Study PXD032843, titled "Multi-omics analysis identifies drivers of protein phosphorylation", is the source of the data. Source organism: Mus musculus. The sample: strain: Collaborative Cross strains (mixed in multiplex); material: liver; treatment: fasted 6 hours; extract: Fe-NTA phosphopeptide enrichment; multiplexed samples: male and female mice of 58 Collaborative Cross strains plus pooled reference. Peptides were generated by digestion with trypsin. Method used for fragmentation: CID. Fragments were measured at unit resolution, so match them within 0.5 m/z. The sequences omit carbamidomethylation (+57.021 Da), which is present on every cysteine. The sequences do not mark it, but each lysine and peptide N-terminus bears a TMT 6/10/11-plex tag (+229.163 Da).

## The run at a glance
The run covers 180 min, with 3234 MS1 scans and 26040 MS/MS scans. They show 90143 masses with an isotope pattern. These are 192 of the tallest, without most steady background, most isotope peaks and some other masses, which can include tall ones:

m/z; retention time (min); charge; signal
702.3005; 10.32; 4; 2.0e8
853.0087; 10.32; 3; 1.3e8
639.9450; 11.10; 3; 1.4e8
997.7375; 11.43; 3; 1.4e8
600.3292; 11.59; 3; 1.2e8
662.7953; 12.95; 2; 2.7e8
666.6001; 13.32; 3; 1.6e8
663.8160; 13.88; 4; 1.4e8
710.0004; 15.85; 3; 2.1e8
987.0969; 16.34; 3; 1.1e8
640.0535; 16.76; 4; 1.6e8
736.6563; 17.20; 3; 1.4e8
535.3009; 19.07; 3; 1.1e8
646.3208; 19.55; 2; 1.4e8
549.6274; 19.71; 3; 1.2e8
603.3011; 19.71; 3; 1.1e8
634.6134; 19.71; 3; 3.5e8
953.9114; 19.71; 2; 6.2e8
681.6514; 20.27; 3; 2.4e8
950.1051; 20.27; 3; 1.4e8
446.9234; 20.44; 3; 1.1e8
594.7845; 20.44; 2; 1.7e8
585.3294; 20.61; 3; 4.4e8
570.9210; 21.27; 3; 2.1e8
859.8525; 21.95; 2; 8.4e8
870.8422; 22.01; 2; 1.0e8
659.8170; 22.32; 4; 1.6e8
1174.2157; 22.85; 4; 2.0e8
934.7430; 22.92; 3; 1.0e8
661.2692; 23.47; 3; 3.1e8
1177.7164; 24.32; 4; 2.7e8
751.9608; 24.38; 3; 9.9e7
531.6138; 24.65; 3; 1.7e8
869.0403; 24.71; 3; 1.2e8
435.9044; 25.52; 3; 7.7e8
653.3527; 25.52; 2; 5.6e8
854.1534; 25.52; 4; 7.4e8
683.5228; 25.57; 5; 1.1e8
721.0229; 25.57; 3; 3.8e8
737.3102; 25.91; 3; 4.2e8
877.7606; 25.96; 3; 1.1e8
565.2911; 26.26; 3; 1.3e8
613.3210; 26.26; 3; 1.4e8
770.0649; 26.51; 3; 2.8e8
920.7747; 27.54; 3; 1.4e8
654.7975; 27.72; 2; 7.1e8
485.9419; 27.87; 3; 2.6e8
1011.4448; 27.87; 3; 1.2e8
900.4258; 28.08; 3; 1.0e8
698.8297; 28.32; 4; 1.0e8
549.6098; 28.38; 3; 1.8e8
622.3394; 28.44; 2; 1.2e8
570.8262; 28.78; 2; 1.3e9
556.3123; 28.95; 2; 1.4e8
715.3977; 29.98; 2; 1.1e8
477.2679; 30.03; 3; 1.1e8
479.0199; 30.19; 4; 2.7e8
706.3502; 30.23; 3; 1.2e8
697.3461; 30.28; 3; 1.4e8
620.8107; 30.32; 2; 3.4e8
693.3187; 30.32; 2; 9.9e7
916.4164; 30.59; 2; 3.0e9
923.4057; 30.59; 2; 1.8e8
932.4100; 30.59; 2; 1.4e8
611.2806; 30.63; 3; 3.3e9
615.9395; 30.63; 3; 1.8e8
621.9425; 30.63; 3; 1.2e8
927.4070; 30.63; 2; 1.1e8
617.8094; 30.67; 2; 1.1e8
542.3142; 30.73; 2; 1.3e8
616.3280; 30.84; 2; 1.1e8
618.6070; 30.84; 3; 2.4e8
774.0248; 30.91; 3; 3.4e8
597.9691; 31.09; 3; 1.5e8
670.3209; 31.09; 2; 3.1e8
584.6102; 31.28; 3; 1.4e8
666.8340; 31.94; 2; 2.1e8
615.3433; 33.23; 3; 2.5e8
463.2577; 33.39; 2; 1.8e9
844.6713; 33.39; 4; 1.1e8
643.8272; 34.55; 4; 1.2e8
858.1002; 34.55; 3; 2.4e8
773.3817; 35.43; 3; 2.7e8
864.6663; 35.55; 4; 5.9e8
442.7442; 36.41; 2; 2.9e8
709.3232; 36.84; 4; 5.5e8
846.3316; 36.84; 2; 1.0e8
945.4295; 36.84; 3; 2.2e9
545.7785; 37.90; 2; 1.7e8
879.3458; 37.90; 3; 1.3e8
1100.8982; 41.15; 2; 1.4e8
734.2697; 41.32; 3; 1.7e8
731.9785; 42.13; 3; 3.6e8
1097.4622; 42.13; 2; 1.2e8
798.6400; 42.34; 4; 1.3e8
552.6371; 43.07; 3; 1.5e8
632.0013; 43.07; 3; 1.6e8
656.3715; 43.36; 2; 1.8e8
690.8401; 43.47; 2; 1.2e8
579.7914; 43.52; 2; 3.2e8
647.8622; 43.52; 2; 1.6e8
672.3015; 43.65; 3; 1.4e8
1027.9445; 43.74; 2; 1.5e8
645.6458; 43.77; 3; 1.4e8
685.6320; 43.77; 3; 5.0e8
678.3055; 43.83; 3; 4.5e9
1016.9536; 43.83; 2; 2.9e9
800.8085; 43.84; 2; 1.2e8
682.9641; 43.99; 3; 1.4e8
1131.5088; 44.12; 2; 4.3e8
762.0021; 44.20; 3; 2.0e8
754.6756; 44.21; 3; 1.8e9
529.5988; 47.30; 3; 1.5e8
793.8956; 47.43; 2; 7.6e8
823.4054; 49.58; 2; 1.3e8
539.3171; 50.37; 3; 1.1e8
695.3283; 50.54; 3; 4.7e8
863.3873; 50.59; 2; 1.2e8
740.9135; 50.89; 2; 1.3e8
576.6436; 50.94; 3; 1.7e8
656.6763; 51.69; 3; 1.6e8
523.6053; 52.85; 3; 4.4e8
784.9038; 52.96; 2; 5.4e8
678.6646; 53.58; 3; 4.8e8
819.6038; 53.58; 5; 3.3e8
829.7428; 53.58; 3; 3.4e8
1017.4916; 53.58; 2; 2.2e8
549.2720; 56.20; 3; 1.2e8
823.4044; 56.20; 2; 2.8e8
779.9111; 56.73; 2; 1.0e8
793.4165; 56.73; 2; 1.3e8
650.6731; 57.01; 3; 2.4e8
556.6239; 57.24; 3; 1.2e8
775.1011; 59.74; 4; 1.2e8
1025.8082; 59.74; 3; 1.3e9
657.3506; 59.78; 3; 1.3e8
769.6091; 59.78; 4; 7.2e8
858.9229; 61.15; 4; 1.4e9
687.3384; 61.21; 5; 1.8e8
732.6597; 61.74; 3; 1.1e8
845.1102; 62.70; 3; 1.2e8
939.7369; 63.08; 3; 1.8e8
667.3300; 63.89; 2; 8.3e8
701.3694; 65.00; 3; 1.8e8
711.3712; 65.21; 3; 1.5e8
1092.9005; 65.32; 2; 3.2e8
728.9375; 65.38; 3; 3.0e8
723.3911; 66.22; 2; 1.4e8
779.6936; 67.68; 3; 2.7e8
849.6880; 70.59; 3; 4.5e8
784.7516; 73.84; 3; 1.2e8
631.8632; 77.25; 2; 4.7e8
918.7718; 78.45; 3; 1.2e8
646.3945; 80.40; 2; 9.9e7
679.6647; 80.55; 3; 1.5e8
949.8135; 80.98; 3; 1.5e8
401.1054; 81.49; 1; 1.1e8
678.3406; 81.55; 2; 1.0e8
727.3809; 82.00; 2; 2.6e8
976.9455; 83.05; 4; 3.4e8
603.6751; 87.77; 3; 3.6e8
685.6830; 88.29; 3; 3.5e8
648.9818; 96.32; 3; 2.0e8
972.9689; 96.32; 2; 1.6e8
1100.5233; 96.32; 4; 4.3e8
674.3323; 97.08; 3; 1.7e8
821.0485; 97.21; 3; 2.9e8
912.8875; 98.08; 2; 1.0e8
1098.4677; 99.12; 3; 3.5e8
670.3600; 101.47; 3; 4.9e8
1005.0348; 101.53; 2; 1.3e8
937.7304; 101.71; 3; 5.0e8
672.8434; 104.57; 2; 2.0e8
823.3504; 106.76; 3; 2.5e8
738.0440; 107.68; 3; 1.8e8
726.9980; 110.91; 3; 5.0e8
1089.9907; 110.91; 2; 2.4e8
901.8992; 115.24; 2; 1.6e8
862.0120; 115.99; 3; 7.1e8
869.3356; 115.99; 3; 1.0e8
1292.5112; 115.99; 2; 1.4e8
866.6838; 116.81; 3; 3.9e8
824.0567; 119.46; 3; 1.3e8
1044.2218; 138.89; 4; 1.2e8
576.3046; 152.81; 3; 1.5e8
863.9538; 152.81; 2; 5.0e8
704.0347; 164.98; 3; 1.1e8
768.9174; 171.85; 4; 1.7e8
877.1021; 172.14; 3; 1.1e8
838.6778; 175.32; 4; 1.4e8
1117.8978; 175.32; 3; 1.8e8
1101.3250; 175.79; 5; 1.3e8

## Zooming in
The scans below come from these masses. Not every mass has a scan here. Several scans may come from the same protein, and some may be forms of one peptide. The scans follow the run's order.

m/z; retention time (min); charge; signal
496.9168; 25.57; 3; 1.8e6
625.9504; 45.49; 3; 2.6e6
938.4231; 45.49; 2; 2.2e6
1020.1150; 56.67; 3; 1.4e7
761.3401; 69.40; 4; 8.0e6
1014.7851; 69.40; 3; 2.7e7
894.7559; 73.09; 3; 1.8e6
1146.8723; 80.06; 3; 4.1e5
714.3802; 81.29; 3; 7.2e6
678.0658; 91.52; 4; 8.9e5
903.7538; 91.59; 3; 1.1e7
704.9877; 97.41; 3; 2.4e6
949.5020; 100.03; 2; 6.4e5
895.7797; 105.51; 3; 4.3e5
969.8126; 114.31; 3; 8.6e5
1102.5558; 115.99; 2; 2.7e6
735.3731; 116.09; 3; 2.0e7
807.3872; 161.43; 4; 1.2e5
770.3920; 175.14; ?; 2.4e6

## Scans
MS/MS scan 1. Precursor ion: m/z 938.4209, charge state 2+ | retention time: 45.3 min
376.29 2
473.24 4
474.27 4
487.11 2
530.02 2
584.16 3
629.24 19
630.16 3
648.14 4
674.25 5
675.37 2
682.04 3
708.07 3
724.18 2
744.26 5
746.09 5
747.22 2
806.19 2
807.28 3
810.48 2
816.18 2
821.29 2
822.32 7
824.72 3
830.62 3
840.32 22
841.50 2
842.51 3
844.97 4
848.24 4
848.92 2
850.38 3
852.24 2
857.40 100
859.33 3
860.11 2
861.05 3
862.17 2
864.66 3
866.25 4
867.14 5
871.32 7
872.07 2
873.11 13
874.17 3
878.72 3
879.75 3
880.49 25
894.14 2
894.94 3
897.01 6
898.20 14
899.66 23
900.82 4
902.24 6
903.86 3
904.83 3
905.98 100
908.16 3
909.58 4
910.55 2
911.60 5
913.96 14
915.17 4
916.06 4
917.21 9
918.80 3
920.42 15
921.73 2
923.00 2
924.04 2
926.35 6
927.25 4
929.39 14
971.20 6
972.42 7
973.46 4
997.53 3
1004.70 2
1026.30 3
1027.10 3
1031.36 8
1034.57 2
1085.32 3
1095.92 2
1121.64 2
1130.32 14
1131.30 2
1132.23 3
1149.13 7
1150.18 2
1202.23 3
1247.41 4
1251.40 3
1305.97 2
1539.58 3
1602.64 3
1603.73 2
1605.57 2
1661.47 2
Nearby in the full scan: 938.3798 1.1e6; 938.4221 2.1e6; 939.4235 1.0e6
Ion assignments: 629.24 is y5, 744.26 is y6, 1031.36 is y9, 1130.32 is y10, 746.09 is b4, 1132.23 is b8, 1247.41 is b9, 926.35 is y8-H2O, 648.14 is b4-H3PO4, 747.22 is b5-H3PO4, 929.39 is prec-H2O++, 630.16 is y5 M+1, 1131.30 is y10 M+1
Proposed peptide: SM[+15.9949]S[+79.9663]DVSAEDVQNLR [0.50] / S[+79.9663]M[+15.9949]SDVSAEDVQNLR [0.50]

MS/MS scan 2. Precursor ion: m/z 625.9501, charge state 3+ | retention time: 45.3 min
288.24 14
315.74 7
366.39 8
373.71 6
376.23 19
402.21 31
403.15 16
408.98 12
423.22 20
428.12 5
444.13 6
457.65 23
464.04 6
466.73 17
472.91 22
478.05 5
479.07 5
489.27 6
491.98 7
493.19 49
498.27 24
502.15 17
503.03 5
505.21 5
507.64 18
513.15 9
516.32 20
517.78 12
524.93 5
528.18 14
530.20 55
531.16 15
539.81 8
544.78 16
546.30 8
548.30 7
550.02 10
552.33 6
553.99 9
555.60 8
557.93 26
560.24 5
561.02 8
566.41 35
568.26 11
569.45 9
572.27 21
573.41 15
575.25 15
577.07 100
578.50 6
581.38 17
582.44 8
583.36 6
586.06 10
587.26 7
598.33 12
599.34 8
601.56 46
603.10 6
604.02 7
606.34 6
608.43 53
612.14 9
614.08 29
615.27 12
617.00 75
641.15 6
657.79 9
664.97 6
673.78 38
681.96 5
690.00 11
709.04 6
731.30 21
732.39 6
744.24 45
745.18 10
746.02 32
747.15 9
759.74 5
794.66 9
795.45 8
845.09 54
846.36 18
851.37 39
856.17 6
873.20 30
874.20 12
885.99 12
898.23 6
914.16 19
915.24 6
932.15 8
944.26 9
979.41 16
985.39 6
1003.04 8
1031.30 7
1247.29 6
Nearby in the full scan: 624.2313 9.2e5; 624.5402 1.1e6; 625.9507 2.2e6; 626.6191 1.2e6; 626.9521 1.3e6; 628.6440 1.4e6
Ion assignments: 288.24 is y2, 402.21 is y3, 530.20 is y4, 744.24 is y6, 873.20 is y7, 944.26 is y8, 472.91 is y8++, 1031.30 is y9, 516.32 is y9++, 464.04 is b2, 746.02 is b4, 845.09 is b5, 932.15 is b6, 502.15 is b7++, 1247.29 is b9, 673.78 is b10++, 794.66 is b12++, 851.37 is b13++, 513.15 is y4-NH3, 612.14 is y5-NH3, 657.79 is y12-H3PO4++, 731.30 is y13-H3PO4++, 914.16 is b6-H2O, 493.19 is b7-H2O++, 517.78 is b8-H3PO4++, 575.25 is b9-H3PO4++, 603.10 is a3, 531.16 is y4 M+1, 745.18 is y6 M+1, 874.20 is y7 M+1, 915.24 is b6-H2O M+1
Proposed peptide: SM[+15.9949]S[+79.9663]DVSAEDVQNLR [0.80] / S[+79.9663]M[+15.9949]SDVSAEDVQNLR [0.15]

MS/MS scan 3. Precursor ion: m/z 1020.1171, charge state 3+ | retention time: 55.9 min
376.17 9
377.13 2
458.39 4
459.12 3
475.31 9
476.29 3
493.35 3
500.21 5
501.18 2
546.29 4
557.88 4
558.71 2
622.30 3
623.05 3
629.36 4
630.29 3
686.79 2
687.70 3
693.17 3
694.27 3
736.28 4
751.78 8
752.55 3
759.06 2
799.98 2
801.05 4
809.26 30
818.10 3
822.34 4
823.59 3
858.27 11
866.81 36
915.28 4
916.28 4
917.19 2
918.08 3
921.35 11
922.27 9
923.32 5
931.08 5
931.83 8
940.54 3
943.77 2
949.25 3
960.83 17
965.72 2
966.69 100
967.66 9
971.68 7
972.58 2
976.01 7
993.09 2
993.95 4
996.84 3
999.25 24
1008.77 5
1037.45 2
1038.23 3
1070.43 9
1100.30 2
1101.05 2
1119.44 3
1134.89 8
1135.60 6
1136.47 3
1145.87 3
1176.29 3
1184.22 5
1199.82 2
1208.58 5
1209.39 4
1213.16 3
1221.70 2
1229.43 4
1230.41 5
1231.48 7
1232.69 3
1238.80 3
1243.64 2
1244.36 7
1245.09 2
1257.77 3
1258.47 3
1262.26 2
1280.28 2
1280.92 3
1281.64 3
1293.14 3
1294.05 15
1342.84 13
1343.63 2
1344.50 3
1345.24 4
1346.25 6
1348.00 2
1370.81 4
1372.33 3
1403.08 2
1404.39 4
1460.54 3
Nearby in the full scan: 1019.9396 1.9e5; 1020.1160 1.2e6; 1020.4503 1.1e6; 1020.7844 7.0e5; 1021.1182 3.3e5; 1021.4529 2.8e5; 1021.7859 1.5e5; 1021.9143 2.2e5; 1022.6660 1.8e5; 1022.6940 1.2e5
Ion assignments: 376.17 is y1, 475.31 is y2, 546.29 is y3, 822.34 is y5, 1344.50 is y9, 500.21 is b2, 858.27 is b12++, 557.88 is b8-H3PO4++, 622.30 is b9-H3PO4++, 686.79 is b10-H3PO4++, 809.26 is b12-H3PO4++, 866.81 is b13-H3PO4++, 931.08 is b14-H3PO4++, 1070.43 is b16-H3PO4++, 1134.89 is b17-H3PO4++, 377.13 is y1 M+1, 476.29 is y2 M+1, 501.18 is b2 M+1
Proposed peptide: NRPGYVS[+79.9663]EEEEDDEDYEM[+15.9949]AVK [0.99]

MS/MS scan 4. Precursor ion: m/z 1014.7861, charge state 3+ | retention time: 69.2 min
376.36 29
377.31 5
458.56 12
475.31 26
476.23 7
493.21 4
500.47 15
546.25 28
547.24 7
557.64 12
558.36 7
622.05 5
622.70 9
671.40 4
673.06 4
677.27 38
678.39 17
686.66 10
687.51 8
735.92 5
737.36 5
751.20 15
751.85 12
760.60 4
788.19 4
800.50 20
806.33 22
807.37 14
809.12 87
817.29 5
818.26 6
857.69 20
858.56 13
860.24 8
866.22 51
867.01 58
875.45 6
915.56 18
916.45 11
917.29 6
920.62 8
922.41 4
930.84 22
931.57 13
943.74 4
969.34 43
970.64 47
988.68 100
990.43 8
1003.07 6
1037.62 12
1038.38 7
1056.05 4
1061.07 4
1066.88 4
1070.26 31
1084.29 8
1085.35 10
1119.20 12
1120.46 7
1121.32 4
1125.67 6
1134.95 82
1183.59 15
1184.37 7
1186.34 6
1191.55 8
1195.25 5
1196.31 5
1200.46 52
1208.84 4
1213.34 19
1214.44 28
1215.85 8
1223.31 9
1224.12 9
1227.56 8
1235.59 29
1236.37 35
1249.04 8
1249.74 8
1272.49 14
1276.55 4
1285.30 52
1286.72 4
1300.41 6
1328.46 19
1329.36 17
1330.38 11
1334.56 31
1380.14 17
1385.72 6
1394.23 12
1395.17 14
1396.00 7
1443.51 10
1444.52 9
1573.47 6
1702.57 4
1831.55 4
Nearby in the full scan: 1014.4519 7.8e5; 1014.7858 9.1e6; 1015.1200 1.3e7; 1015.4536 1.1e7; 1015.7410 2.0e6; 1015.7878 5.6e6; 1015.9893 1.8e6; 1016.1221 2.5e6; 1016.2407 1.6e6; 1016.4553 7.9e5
Against scan 3, the neutral mass is about 15.99 Da lighter. The peaks in common include that scan's y1, y2 and y3. Shifted by that mass: scan 3's y5 to 806.33, y9 to 1328.46.
Ion assignments: 376.36 is y1, 475.31 is y2, 546.25 is y3, 677.27 is y4, 806.33 is y5, 969.34 is y6, 1084.29 is y7, 1213.34 is y8, 1328.46 is y9, 1443.51 is y10, 1272.49 is y19++, 817.29 is b5, 458.56 is b6++, 671.40 is b9++, 735.92 is b10++, 800.50 is b11++, 857.69 is b12++, 1037.62 is b15++, 1119.20 is b16++, 1183.59 is b17++, 1249.04 is b18++, 1214.44 is y18-H2O++, 493.21 is b7-H3PO4++, 557.64 is b8-H3PO4++, 622.70 is b9-H3PO4++, 686.66 is b10-H3PO4++, 751.20 is b11-H3PO4++, 809.12 is b12-H3PO4++, 866.22 is b13-H3PO4++, 930.84 is b14-H3PO4++, 988.68 is b15-H3PO4++, 1070.26 is b16-H3PO4++, 1134.95 is b17-H3PO4++, 1200.46 is b18-H3PO4++, 1235.59 is b19-H3PO4++, 1285.30 is b20-H3PO4++, 915.56 is b13++ or y13++, 1223.31 is y18++ or y19-H3PO4++, 377.31 is y1 M+1, 476.23 is y2 M+1, 547.24 is y3 M+1, 678.39 is y4 M+1, 807.37 is y5 M+1, 1329.36 is y9 M+1, 1444.52 is y10 M+1
Proposed peptide: NRPGYVS[+79.9663]EEEEDDEDYEMAVK [0.99]

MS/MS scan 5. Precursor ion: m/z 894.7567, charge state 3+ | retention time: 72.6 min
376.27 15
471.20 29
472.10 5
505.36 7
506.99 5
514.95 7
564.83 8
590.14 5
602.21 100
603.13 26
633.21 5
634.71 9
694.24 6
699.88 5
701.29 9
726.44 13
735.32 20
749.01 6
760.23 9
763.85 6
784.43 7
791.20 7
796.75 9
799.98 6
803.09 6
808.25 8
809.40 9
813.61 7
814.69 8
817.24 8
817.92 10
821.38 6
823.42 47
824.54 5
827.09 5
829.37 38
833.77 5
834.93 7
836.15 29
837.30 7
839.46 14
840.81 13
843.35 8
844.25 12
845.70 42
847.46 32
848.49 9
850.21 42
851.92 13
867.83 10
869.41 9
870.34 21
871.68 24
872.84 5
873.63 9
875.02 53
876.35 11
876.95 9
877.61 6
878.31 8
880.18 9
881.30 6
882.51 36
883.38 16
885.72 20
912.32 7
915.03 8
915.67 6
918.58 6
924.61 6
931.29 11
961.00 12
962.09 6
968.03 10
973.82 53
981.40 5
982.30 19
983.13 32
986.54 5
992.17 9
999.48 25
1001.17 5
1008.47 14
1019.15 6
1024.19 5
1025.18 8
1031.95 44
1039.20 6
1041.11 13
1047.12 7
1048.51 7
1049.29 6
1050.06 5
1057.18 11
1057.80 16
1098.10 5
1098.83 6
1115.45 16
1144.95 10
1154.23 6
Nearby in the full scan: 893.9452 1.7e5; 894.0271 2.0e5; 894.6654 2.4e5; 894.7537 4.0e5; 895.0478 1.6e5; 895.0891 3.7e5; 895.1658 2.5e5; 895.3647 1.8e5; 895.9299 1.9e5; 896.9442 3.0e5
Ion assignments: 376.27 is y1, 602.21 is y3, 701.29 is y4, 1115.45 is y8, 1057.80 is y17++, 1041.11 is b17++, 471.20 is b3-H3PO4, 982.30 is b16-H2O++, 992.17 is b17-H3PO4++, 1031.95 is b17-H2O++, 1144.95 is b19-H2O++, 735.32 is b12-H3PO4++ or a5, 472.10 is b3-H3PO4 M+1, 603.13 is y3 M+1
Proposed peptide: ATS[+79.9663]PPHLDGTS[+79.9663]NPESTVPEK [0.35] / ATS[+79.9663]PPHLDGT[+79.9663]SNPESTVPEK [0.35] / ATS[+79.9663]PPHLDGTSNPEST[+79.9663]VPEK [0.10]

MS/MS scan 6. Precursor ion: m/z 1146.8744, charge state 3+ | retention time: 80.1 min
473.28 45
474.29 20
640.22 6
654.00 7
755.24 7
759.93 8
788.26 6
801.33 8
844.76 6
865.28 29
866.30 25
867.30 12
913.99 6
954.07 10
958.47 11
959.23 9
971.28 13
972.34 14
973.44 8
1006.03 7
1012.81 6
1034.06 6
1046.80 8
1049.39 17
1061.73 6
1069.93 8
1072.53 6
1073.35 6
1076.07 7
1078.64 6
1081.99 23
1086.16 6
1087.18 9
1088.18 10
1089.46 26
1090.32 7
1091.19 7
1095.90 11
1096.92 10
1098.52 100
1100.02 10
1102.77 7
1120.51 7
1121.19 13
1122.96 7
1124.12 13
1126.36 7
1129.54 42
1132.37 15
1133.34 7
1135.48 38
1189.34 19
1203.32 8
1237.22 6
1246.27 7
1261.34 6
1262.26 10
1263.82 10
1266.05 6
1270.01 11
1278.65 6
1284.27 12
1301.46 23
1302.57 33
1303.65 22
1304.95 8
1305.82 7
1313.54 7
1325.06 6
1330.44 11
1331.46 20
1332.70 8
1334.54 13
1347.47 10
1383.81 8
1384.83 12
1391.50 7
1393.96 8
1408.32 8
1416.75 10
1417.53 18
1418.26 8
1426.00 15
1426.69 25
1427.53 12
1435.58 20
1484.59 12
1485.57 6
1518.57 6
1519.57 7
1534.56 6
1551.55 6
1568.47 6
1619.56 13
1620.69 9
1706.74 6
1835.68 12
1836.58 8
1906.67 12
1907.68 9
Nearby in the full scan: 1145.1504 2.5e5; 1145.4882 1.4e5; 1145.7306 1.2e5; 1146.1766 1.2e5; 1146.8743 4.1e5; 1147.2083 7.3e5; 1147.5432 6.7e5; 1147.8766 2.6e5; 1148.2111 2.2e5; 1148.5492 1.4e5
Ion assignments: 473.28 is y2, 755.24 is y4, 971.28 is y6, 1347.47 is y10, 1069.93 is y18++, 788.26 is b5, 1089.46 is b8, 1301.46 is b10, 1416.75 is b11, 1435.58 is y12-H3PO4, 1088.18 is b19-H2O++, 1090.32 is b8 M+1
Proposed peptide: TDLTQGDEVIDTTSEAGETSSTSETT[+79.9663]PK [0.80] / TDLTQGDEVIDTTSEAGETSSTSET[+79.9663]TPK [0.15]

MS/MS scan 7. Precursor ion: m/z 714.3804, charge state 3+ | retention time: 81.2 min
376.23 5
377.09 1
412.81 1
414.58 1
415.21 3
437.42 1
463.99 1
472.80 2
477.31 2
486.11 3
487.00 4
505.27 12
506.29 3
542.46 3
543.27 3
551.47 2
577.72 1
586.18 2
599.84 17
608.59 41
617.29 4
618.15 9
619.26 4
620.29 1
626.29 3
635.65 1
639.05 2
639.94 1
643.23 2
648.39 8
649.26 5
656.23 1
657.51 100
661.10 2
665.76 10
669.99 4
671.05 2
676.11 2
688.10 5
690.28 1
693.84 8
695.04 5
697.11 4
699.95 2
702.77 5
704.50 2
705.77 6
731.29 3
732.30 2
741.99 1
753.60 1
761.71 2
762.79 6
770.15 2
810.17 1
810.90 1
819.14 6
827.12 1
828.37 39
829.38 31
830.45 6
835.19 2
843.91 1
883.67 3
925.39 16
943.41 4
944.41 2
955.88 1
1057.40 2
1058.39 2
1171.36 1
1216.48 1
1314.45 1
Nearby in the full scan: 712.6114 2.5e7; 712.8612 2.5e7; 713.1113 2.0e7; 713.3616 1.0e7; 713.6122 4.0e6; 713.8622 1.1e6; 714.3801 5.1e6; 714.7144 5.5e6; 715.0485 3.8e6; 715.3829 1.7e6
Ion assignments: 376.23 is y1, 505.27 is y2, 618.15 is y3, 731.29 is y4, 828.37 is y5, 943.41 is y6, 661.10 is b4, 486.11 is b6++, 599.84 is b8++, 657.51 is b9++, 705.77 is b10++, 925.39 is y6-H2O, 608.59 is b9-H3PO4++, 648.39 is b9-H2O++, 770.15 is b12-H3PO4++, 377.09 is y1 M+1, 506.29 is y2 M+1, 619.26 is y3 M+1, 944.41 is y6 M+1
Proposed peptide: SRSTT[+79.9663]ELNDPLIEK [0.50] / SRST[+79.9663]TELNDPLIEK [0.20] / SRS[+79.9663]TTELNDPLIEK [0.20] / S[+79.9663]RSTTELNDPLIEK [0.10]

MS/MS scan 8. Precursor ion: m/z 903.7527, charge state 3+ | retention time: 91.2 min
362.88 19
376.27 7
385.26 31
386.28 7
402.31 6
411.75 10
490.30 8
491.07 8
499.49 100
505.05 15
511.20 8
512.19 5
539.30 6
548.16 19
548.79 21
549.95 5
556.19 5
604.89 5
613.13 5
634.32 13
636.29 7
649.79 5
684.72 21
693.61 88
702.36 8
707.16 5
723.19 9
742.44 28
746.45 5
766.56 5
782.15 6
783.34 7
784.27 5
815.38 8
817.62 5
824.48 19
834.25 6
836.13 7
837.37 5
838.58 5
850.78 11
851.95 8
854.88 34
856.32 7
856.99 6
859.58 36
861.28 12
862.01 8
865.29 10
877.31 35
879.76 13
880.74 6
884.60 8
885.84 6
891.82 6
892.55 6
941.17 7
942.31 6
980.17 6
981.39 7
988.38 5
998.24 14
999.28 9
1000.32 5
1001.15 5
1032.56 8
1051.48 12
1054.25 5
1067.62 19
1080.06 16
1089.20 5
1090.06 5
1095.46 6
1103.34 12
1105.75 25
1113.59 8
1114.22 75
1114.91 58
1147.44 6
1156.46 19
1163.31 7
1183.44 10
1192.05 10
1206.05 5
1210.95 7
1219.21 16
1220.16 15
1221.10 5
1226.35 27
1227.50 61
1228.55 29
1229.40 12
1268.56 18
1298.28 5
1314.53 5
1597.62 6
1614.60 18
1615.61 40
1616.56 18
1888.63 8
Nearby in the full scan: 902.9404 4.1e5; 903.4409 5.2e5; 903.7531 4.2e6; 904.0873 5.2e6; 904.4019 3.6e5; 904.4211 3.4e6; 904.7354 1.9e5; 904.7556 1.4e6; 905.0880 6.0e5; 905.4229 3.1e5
Ion assignments: 385.26 is y3, 411.75 is y7++, 505.05 is y9++, 1095.46 is y10, 548.16 is y10++, 742.44 is y14++, 856.32 is y16++, 402.31 is b2, 636.29 is b4, 723.19 is b5, 998.24 is b8, 1226.35 is b10, 1614.60 is b14, 1051.48 is b19++, 1268.56 is b23++, 511.20 is y5-H3PO4, 362.88 is y7-H3PO4++, 499.49 is y10-H3PO4++, 693.61 is y14-H3PO4++, 988.38 is y20-H3PO4++, 1105.75 is y22-H3PO4++, 1114.22 is b21-H3PO4++, 1219.21 is b23-H3PO4++, 879.76 is b16++ or y18-H3PO4++, 386.28 is y3 M+1, 999.28 is b8 M+1
Proposed peptide: ATFSSMSGLDSVSDSGEGRGS[+79.9663]PLR [0.98]

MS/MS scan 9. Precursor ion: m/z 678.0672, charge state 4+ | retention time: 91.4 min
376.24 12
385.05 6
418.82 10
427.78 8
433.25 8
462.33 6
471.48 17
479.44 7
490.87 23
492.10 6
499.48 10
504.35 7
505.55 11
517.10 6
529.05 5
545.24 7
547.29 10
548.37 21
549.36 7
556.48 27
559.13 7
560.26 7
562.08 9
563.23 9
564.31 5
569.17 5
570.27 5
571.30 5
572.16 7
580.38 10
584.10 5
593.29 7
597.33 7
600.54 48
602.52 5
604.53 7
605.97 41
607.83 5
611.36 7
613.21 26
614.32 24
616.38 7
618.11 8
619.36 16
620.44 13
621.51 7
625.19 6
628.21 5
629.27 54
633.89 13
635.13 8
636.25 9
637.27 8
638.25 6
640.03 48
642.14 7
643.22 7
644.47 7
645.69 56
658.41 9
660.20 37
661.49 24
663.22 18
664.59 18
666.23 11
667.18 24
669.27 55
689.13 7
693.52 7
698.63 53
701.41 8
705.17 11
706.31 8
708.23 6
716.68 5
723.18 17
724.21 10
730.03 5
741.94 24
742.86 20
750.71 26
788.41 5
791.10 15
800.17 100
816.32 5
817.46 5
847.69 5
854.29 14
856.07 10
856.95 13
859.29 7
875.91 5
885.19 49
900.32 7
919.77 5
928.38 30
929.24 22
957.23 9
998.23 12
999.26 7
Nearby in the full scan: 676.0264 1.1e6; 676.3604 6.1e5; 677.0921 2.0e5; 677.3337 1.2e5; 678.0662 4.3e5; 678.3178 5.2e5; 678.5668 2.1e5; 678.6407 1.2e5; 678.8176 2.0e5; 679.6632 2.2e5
Ion assignments: 548.37 is y10++, 605.97 is y11++, 698.63 is y13++, 800.17 is y15++, 885.19 is y17++, 928.38 is y18++, 636.25 is b4, 854.29 is b6, 600.54 is y12-H3PO4++, 750.71 is b13++ or y15-H3PO4++
Proposed peptide: ATFSSMSGLDSVSDSGEGRGS[+79.9663]PLR [0.75] / ATFSSMSGLDSVSDS[+79.9663]GEGRGSPLR [0.15]

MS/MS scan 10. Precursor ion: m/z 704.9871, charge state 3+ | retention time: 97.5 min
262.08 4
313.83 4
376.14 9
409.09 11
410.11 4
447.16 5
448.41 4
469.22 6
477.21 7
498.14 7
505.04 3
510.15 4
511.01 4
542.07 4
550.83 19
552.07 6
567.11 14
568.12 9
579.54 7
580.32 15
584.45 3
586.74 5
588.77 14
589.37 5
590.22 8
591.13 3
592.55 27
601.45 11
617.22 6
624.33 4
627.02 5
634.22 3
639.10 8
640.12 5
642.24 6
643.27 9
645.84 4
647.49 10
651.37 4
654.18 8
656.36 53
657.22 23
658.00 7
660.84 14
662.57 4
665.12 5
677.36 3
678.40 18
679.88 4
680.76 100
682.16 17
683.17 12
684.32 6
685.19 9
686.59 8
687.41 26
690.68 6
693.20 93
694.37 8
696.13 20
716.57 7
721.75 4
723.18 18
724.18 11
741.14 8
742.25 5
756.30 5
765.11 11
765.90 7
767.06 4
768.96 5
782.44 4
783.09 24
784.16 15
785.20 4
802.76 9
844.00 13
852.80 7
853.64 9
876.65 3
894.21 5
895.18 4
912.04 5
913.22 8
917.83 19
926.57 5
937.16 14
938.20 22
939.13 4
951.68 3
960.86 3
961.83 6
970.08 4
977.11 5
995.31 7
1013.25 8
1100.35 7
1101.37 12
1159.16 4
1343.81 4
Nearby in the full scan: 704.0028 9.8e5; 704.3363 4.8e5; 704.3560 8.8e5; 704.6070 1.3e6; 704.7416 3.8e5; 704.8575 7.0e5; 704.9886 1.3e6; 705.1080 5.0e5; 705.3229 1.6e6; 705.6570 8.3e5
Ion assignments: 262.08 is y2, 409.09 is y3, 510.15 is y4, 567.11 is y5, 682.16 is y6, 783.09 is y7, 1013.25 is y9, 588.77 is y10++, 686.59 is y12++, 654.18 is b3, 741.14 is b4, 937.16 is b6, 1100.35 is b7, 601.45 is b8++, 802.76 is b12++, 643.27 is b4-H3PO4, 723.18 is b4-H2O, 656.36 is b9-H2O++, 410.11 is y3 M+1, 742.25 is b4 M+1, 784.16 is y7 M+1
Proposed peptide: S[+79.9663]WASPVYTETDGTFSR [0.50] / SWAS[+79.9663]PVYTETDGTFSR [0.45]

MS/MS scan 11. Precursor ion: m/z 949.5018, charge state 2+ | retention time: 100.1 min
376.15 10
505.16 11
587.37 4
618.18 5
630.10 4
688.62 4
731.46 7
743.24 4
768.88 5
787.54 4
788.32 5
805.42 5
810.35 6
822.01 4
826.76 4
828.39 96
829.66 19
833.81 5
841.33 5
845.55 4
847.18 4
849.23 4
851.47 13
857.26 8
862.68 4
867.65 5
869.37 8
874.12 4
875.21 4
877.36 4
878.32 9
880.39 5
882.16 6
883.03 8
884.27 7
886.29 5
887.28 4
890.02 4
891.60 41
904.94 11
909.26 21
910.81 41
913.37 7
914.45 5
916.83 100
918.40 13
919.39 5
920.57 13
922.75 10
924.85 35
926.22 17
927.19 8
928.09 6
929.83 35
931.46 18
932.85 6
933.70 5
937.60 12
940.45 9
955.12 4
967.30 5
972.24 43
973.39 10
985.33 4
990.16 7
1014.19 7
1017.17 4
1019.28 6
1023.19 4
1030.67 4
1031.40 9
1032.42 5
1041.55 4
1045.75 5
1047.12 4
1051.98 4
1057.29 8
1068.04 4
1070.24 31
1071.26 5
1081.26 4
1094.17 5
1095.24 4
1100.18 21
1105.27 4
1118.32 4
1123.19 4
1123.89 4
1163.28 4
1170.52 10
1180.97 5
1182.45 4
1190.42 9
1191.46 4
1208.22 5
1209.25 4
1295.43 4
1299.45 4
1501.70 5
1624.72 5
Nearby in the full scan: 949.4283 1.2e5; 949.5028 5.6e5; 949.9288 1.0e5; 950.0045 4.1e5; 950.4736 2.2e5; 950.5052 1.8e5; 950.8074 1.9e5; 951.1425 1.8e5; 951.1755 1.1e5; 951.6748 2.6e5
Ion assignments: 376.15 is y1, 505.16 is y2, 618.18 is y3, 731.46 is y4, 828.39 is y5, 1170.52 is y8, 1501.70 is y11, 841.33 is b5, 1070.24 is b7, 810.35 is y5-H2O, 630.10 is b4-H3PO4, 743.24 is b5-H3PO4, 857.26 is b6-H3PO4, 972.24 is b7-H3PO4, 1182.45 is b9-H3PO4, 940.45 is prec-H2O++, 973.39 is b7-H3PO4 M+1, 1071.26 is b7 M+1
Proposed peptide: S[+79.9663]TTELNDPLIEK [0.75] / STT[+79.9663]ELNDPLIEK [0.15] / ST[+79.9663]TELNDPLIEK [0.10]

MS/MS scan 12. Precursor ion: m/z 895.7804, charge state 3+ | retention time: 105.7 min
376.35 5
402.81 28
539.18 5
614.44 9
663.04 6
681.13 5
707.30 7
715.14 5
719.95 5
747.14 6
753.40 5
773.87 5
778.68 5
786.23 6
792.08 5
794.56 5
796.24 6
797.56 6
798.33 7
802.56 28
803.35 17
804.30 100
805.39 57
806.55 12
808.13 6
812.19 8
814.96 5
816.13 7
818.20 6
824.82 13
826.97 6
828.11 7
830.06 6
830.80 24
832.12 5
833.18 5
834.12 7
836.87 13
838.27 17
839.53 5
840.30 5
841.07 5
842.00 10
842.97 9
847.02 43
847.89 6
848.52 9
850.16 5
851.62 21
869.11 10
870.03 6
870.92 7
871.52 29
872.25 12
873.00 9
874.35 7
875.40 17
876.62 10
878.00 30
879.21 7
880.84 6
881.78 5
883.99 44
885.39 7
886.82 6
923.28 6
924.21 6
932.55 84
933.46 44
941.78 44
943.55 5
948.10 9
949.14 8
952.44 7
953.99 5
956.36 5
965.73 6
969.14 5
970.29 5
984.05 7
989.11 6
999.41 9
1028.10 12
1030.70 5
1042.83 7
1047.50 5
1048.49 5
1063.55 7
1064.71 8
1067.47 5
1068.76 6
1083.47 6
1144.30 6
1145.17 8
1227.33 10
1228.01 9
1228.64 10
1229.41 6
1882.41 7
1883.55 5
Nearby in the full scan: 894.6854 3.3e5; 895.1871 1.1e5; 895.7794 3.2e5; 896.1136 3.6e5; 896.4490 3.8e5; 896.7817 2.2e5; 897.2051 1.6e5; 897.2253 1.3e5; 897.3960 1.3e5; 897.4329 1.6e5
Ion assignments: 376.35 is y1, 707.30 is y4, 804.30 is y5, 402.81 is y5++, 875.40 is y6, 681.13 is y11++, 941.78 is b15++, 614.44 is b9-H3PO4++, 663.04 is b10-H3PO4++, 932.55 is b15-H2O++, 805.39 is y5 M+1
Proposed peptide: CVACNNPVT[+79.9663]PSLSTAPPSFK [0.70] / CVACNNPVTPS[+79.9663]LSTAPPSFK [0.10] / CVACNNPVTPSLS[+79.9663]TAPPSFK [0.05]

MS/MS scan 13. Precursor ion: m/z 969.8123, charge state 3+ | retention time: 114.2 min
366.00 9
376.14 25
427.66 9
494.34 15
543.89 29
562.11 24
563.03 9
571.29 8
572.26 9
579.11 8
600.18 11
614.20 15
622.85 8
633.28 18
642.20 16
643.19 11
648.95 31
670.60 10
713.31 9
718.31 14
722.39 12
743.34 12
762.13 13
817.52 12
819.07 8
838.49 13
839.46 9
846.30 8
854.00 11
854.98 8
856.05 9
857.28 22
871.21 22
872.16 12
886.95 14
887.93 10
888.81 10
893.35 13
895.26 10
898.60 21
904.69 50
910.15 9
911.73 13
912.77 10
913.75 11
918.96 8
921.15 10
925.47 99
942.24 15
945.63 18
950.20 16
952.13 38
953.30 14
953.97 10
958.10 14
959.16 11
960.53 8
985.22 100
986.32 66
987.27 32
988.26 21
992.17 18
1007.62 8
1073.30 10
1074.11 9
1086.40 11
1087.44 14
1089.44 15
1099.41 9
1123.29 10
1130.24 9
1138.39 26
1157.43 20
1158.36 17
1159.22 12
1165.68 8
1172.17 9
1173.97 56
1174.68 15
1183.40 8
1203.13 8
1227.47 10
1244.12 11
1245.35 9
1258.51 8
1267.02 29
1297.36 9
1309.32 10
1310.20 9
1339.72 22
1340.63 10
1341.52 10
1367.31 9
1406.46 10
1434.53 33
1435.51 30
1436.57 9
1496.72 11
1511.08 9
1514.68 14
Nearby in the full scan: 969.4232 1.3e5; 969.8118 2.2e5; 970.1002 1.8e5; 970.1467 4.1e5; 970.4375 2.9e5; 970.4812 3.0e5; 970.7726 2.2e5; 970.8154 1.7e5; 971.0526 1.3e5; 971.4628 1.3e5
Ion assignments: 985.22 is y9, 648.95 is y12++, 571.29 is b3, 642.20 is b4, 743.34 is b5, 1086.40 is b8, 1157.43 is b9, 1367.31 is b24++, 871.21 is y8-NH3, 986.32 is y9 M+1, 1158.36 is b9 M+1
Proposed peptide: EVIATEDVASLSS[+79.9663]PTLPSSSLSHDR [0.80] / EVIATEDVASLS[+79.9663]SPTLPSSSLSHDR [0.15]

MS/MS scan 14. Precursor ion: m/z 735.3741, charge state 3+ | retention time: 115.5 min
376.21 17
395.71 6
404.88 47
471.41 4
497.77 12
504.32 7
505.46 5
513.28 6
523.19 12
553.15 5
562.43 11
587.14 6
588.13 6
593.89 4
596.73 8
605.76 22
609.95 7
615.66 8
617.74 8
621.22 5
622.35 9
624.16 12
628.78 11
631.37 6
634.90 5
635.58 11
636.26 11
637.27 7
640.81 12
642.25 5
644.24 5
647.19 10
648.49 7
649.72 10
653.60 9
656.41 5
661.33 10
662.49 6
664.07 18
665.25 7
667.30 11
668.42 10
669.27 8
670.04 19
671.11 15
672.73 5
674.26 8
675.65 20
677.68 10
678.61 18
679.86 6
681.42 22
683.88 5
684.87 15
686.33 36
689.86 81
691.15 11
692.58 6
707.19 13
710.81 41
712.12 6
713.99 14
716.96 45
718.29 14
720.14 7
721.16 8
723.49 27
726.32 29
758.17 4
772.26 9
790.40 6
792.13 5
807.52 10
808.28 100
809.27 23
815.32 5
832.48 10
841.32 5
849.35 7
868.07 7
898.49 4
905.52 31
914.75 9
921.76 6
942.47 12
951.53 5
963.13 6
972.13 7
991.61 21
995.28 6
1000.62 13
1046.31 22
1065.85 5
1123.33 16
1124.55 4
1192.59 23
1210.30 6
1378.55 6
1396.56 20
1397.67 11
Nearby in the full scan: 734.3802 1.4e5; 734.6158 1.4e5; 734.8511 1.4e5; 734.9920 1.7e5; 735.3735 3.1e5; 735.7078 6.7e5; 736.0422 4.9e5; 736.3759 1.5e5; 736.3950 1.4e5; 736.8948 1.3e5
Ion assignments: 376.21 is y1, 523.19 is y2, 624.16 is y3, 808.28 is y5, 404.88 is y5++, 670.04 is y9++, 718.29 is y10++, 995.28 is b7, 1123.33 is b8, 562.43 is b8++, 1210.30 is b9, 1396.56 is b10, 841.32 is b13++, 914.75 is b14++, 790.40 is y5-H2O, 513.28 is b8-H3PO4++, 1378.55 is b10-H2O, 649.72 is b10-H3PO4++, 689.86 is b10-H2O++, 832.48 is b13-H2O++, 605.76 is b9++ or y8++, 809.27 is y5 M+1, 1397.67 is b10 M+1
Proposed peptide: LATSS[+79.9663]PEQSWPSTFK [0.60] / LATS[+79.9663]SPEQSWPSTFK [0.25] / LAT[+79.9663]SSPEQSWPSTFK [0.15]

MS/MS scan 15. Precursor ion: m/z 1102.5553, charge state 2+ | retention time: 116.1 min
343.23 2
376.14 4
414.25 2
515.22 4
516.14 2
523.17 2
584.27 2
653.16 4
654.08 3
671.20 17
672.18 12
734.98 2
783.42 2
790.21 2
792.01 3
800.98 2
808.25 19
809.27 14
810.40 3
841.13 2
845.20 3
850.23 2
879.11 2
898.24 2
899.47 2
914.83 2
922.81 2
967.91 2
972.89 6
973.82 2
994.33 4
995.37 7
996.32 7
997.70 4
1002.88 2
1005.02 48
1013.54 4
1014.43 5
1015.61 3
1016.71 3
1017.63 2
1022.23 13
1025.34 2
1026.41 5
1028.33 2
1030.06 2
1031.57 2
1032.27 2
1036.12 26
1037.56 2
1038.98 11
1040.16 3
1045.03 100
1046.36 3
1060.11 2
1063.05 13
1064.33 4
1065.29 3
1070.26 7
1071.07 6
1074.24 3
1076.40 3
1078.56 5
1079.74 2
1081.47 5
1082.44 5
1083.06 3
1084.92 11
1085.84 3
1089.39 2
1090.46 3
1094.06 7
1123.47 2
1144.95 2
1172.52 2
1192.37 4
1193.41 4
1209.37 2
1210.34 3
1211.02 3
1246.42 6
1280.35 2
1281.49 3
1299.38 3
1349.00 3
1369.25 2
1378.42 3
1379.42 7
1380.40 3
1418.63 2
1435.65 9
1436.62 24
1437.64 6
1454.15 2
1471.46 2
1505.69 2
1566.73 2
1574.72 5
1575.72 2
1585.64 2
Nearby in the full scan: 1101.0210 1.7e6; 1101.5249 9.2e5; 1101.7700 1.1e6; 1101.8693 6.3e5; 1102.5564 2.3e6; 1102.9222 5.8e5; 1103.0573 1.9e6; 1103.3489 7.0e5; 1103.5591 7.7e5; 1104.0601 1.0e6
Ion assignments: 376.14 is y1, 808.25 is y5, 994.33 is y6, 1081.47 is y7, 1435.65 is y10, 414.25 is b2, 515.22 is b3, 995.37 is b7, 1123.47 is b8, 1210.34 is b9, 1585.64 is y11-NH3, 671.20 is b5-H3PO4, 1025.34 is b8-H3PO4, 1193.41 is b9-NH3, 1378.42 is b10-H2O, 516.14 is b3 M+1
Proposed peptide: LATSS[+79.9663]PEQSWPSTFK [0.75] / LATS[+79.9663]SPEQSWPSTFK [0.20]

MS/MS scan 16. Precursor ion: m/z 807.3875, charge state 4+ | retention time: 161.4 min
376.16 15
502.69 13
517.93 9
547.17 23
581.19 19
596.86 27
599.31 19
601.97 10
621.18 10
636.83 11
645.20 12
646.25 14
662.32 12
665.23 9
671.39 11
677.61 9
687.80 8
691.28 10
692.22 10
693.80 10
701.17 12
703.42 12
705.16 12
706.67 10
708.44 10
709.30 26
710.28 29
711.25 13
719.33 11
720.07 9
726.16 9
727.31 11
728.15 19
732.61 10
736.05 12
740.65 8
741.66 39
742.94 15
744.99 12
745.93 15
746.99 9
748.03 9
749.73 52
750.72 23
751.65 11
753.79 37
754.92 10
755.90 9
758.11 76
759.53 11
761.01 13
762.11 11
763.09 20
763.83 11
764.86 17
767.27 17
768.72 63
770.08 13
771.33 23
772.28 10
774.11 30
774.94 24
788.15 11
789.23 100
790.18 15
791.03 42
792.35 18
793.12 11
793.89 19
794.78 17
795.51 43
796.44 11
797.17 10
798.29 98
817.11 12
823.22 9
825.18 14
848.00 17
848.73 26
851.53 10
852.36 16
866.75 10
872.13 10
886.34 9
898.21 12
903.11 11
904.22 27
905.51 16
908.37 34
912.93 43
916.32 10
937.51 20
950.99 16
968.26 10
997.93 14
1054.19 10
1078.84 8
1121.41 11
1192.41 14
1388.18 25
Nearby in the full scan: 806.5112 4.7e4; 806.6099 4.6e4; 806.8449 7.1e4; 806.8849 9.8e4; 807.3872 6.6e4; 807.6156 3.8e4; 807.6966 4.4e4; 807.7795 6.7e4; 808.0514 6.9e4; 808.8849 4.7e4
Ion assignments: -
Proposed peptide: unidentified

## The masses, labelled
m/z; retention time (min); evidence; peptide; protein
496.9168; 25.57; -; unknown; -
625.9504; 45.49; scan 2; SM[+15.9949]S[+79.9663]DVSAEDVQNLR (site uncertain); Lmo7
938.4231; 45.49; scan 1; SM[+15.9949]S[+79.9663]DVSAEDVQNLR (site uncertain); Lmo7
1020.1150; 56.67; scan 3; NRPGYVS[+79.9663]EEEEDDEDYEM[+15.9949]AVK; Ranbp2
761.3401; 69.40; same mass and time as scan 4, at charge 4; NRPGYVS[+79.9663]EEEEDDEDYEMAVK; Ranbp2
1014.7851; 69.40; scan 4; NRPGYVS[+79.9663]EEEEDDEDYEMAVK; Ranbp2
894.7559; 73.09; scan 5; ATS[+79.9663]PPHLDGTS[+79.9663]NPESTVPEK (only a guess); Pml, if the peptide is right
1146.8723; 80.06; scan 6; TDLTQGDEVIDTTSEAGETSSTSETT[+79.9663]PK (site uncertain); Ranbp2
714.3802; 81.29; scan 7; SRSTT[+79.9663]ELNDPLIEK (site uncertain); Lmo7
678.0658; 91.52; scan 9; ATFSSMSGLDSVSDSGEGRGS[+79.9663]PLR (site uncertain); Lmo7
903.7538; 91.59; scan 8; ATFSSMSGLDSVSDSGEGRGS[+79.9663]PLR; Lmo7
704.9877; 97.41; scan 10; S[+79.9663]WASPVYTETDGTFSR (site uncertain); a variant or close relative of Lmo7
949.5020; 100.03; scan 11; S[+79.9663]TTELNDPLIEK (site uncertain); Lmo7
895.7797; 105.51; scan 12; CVACNNPVT[+79.9663]PSLSTAPPSFK (site uncertain); Ranbp2
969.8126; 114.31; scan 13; EVIATEDVASLSS[+79.9663]PTLPSSSLSHDR (site uncertain); Lmo7
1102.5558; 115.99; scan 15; LATSS[+79.9663]PEQSWPSTFK (site uncertain); Pml
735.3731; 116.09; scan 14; LATSS[+79.9663]PEQSWPSTFK (site uncertain); Pml
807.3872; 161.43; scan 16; unknown; -
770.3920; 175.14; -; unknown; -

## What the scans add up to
- Scans 1, 2, 7, 8, 9, 10, 11 and 13: 6 peptides of LIM domain only 7 (Lmo7, E9PYF4) or of its close relatives.
- Scans 3, 4, 6 and 12: 3 peptides of E3 SUMO-protein ligase RanBP2 (Ranbp2, Q9ERU9). These scans cover residues 1518-1537, 2317-2344 and 2499-2519 of its 3053 residues.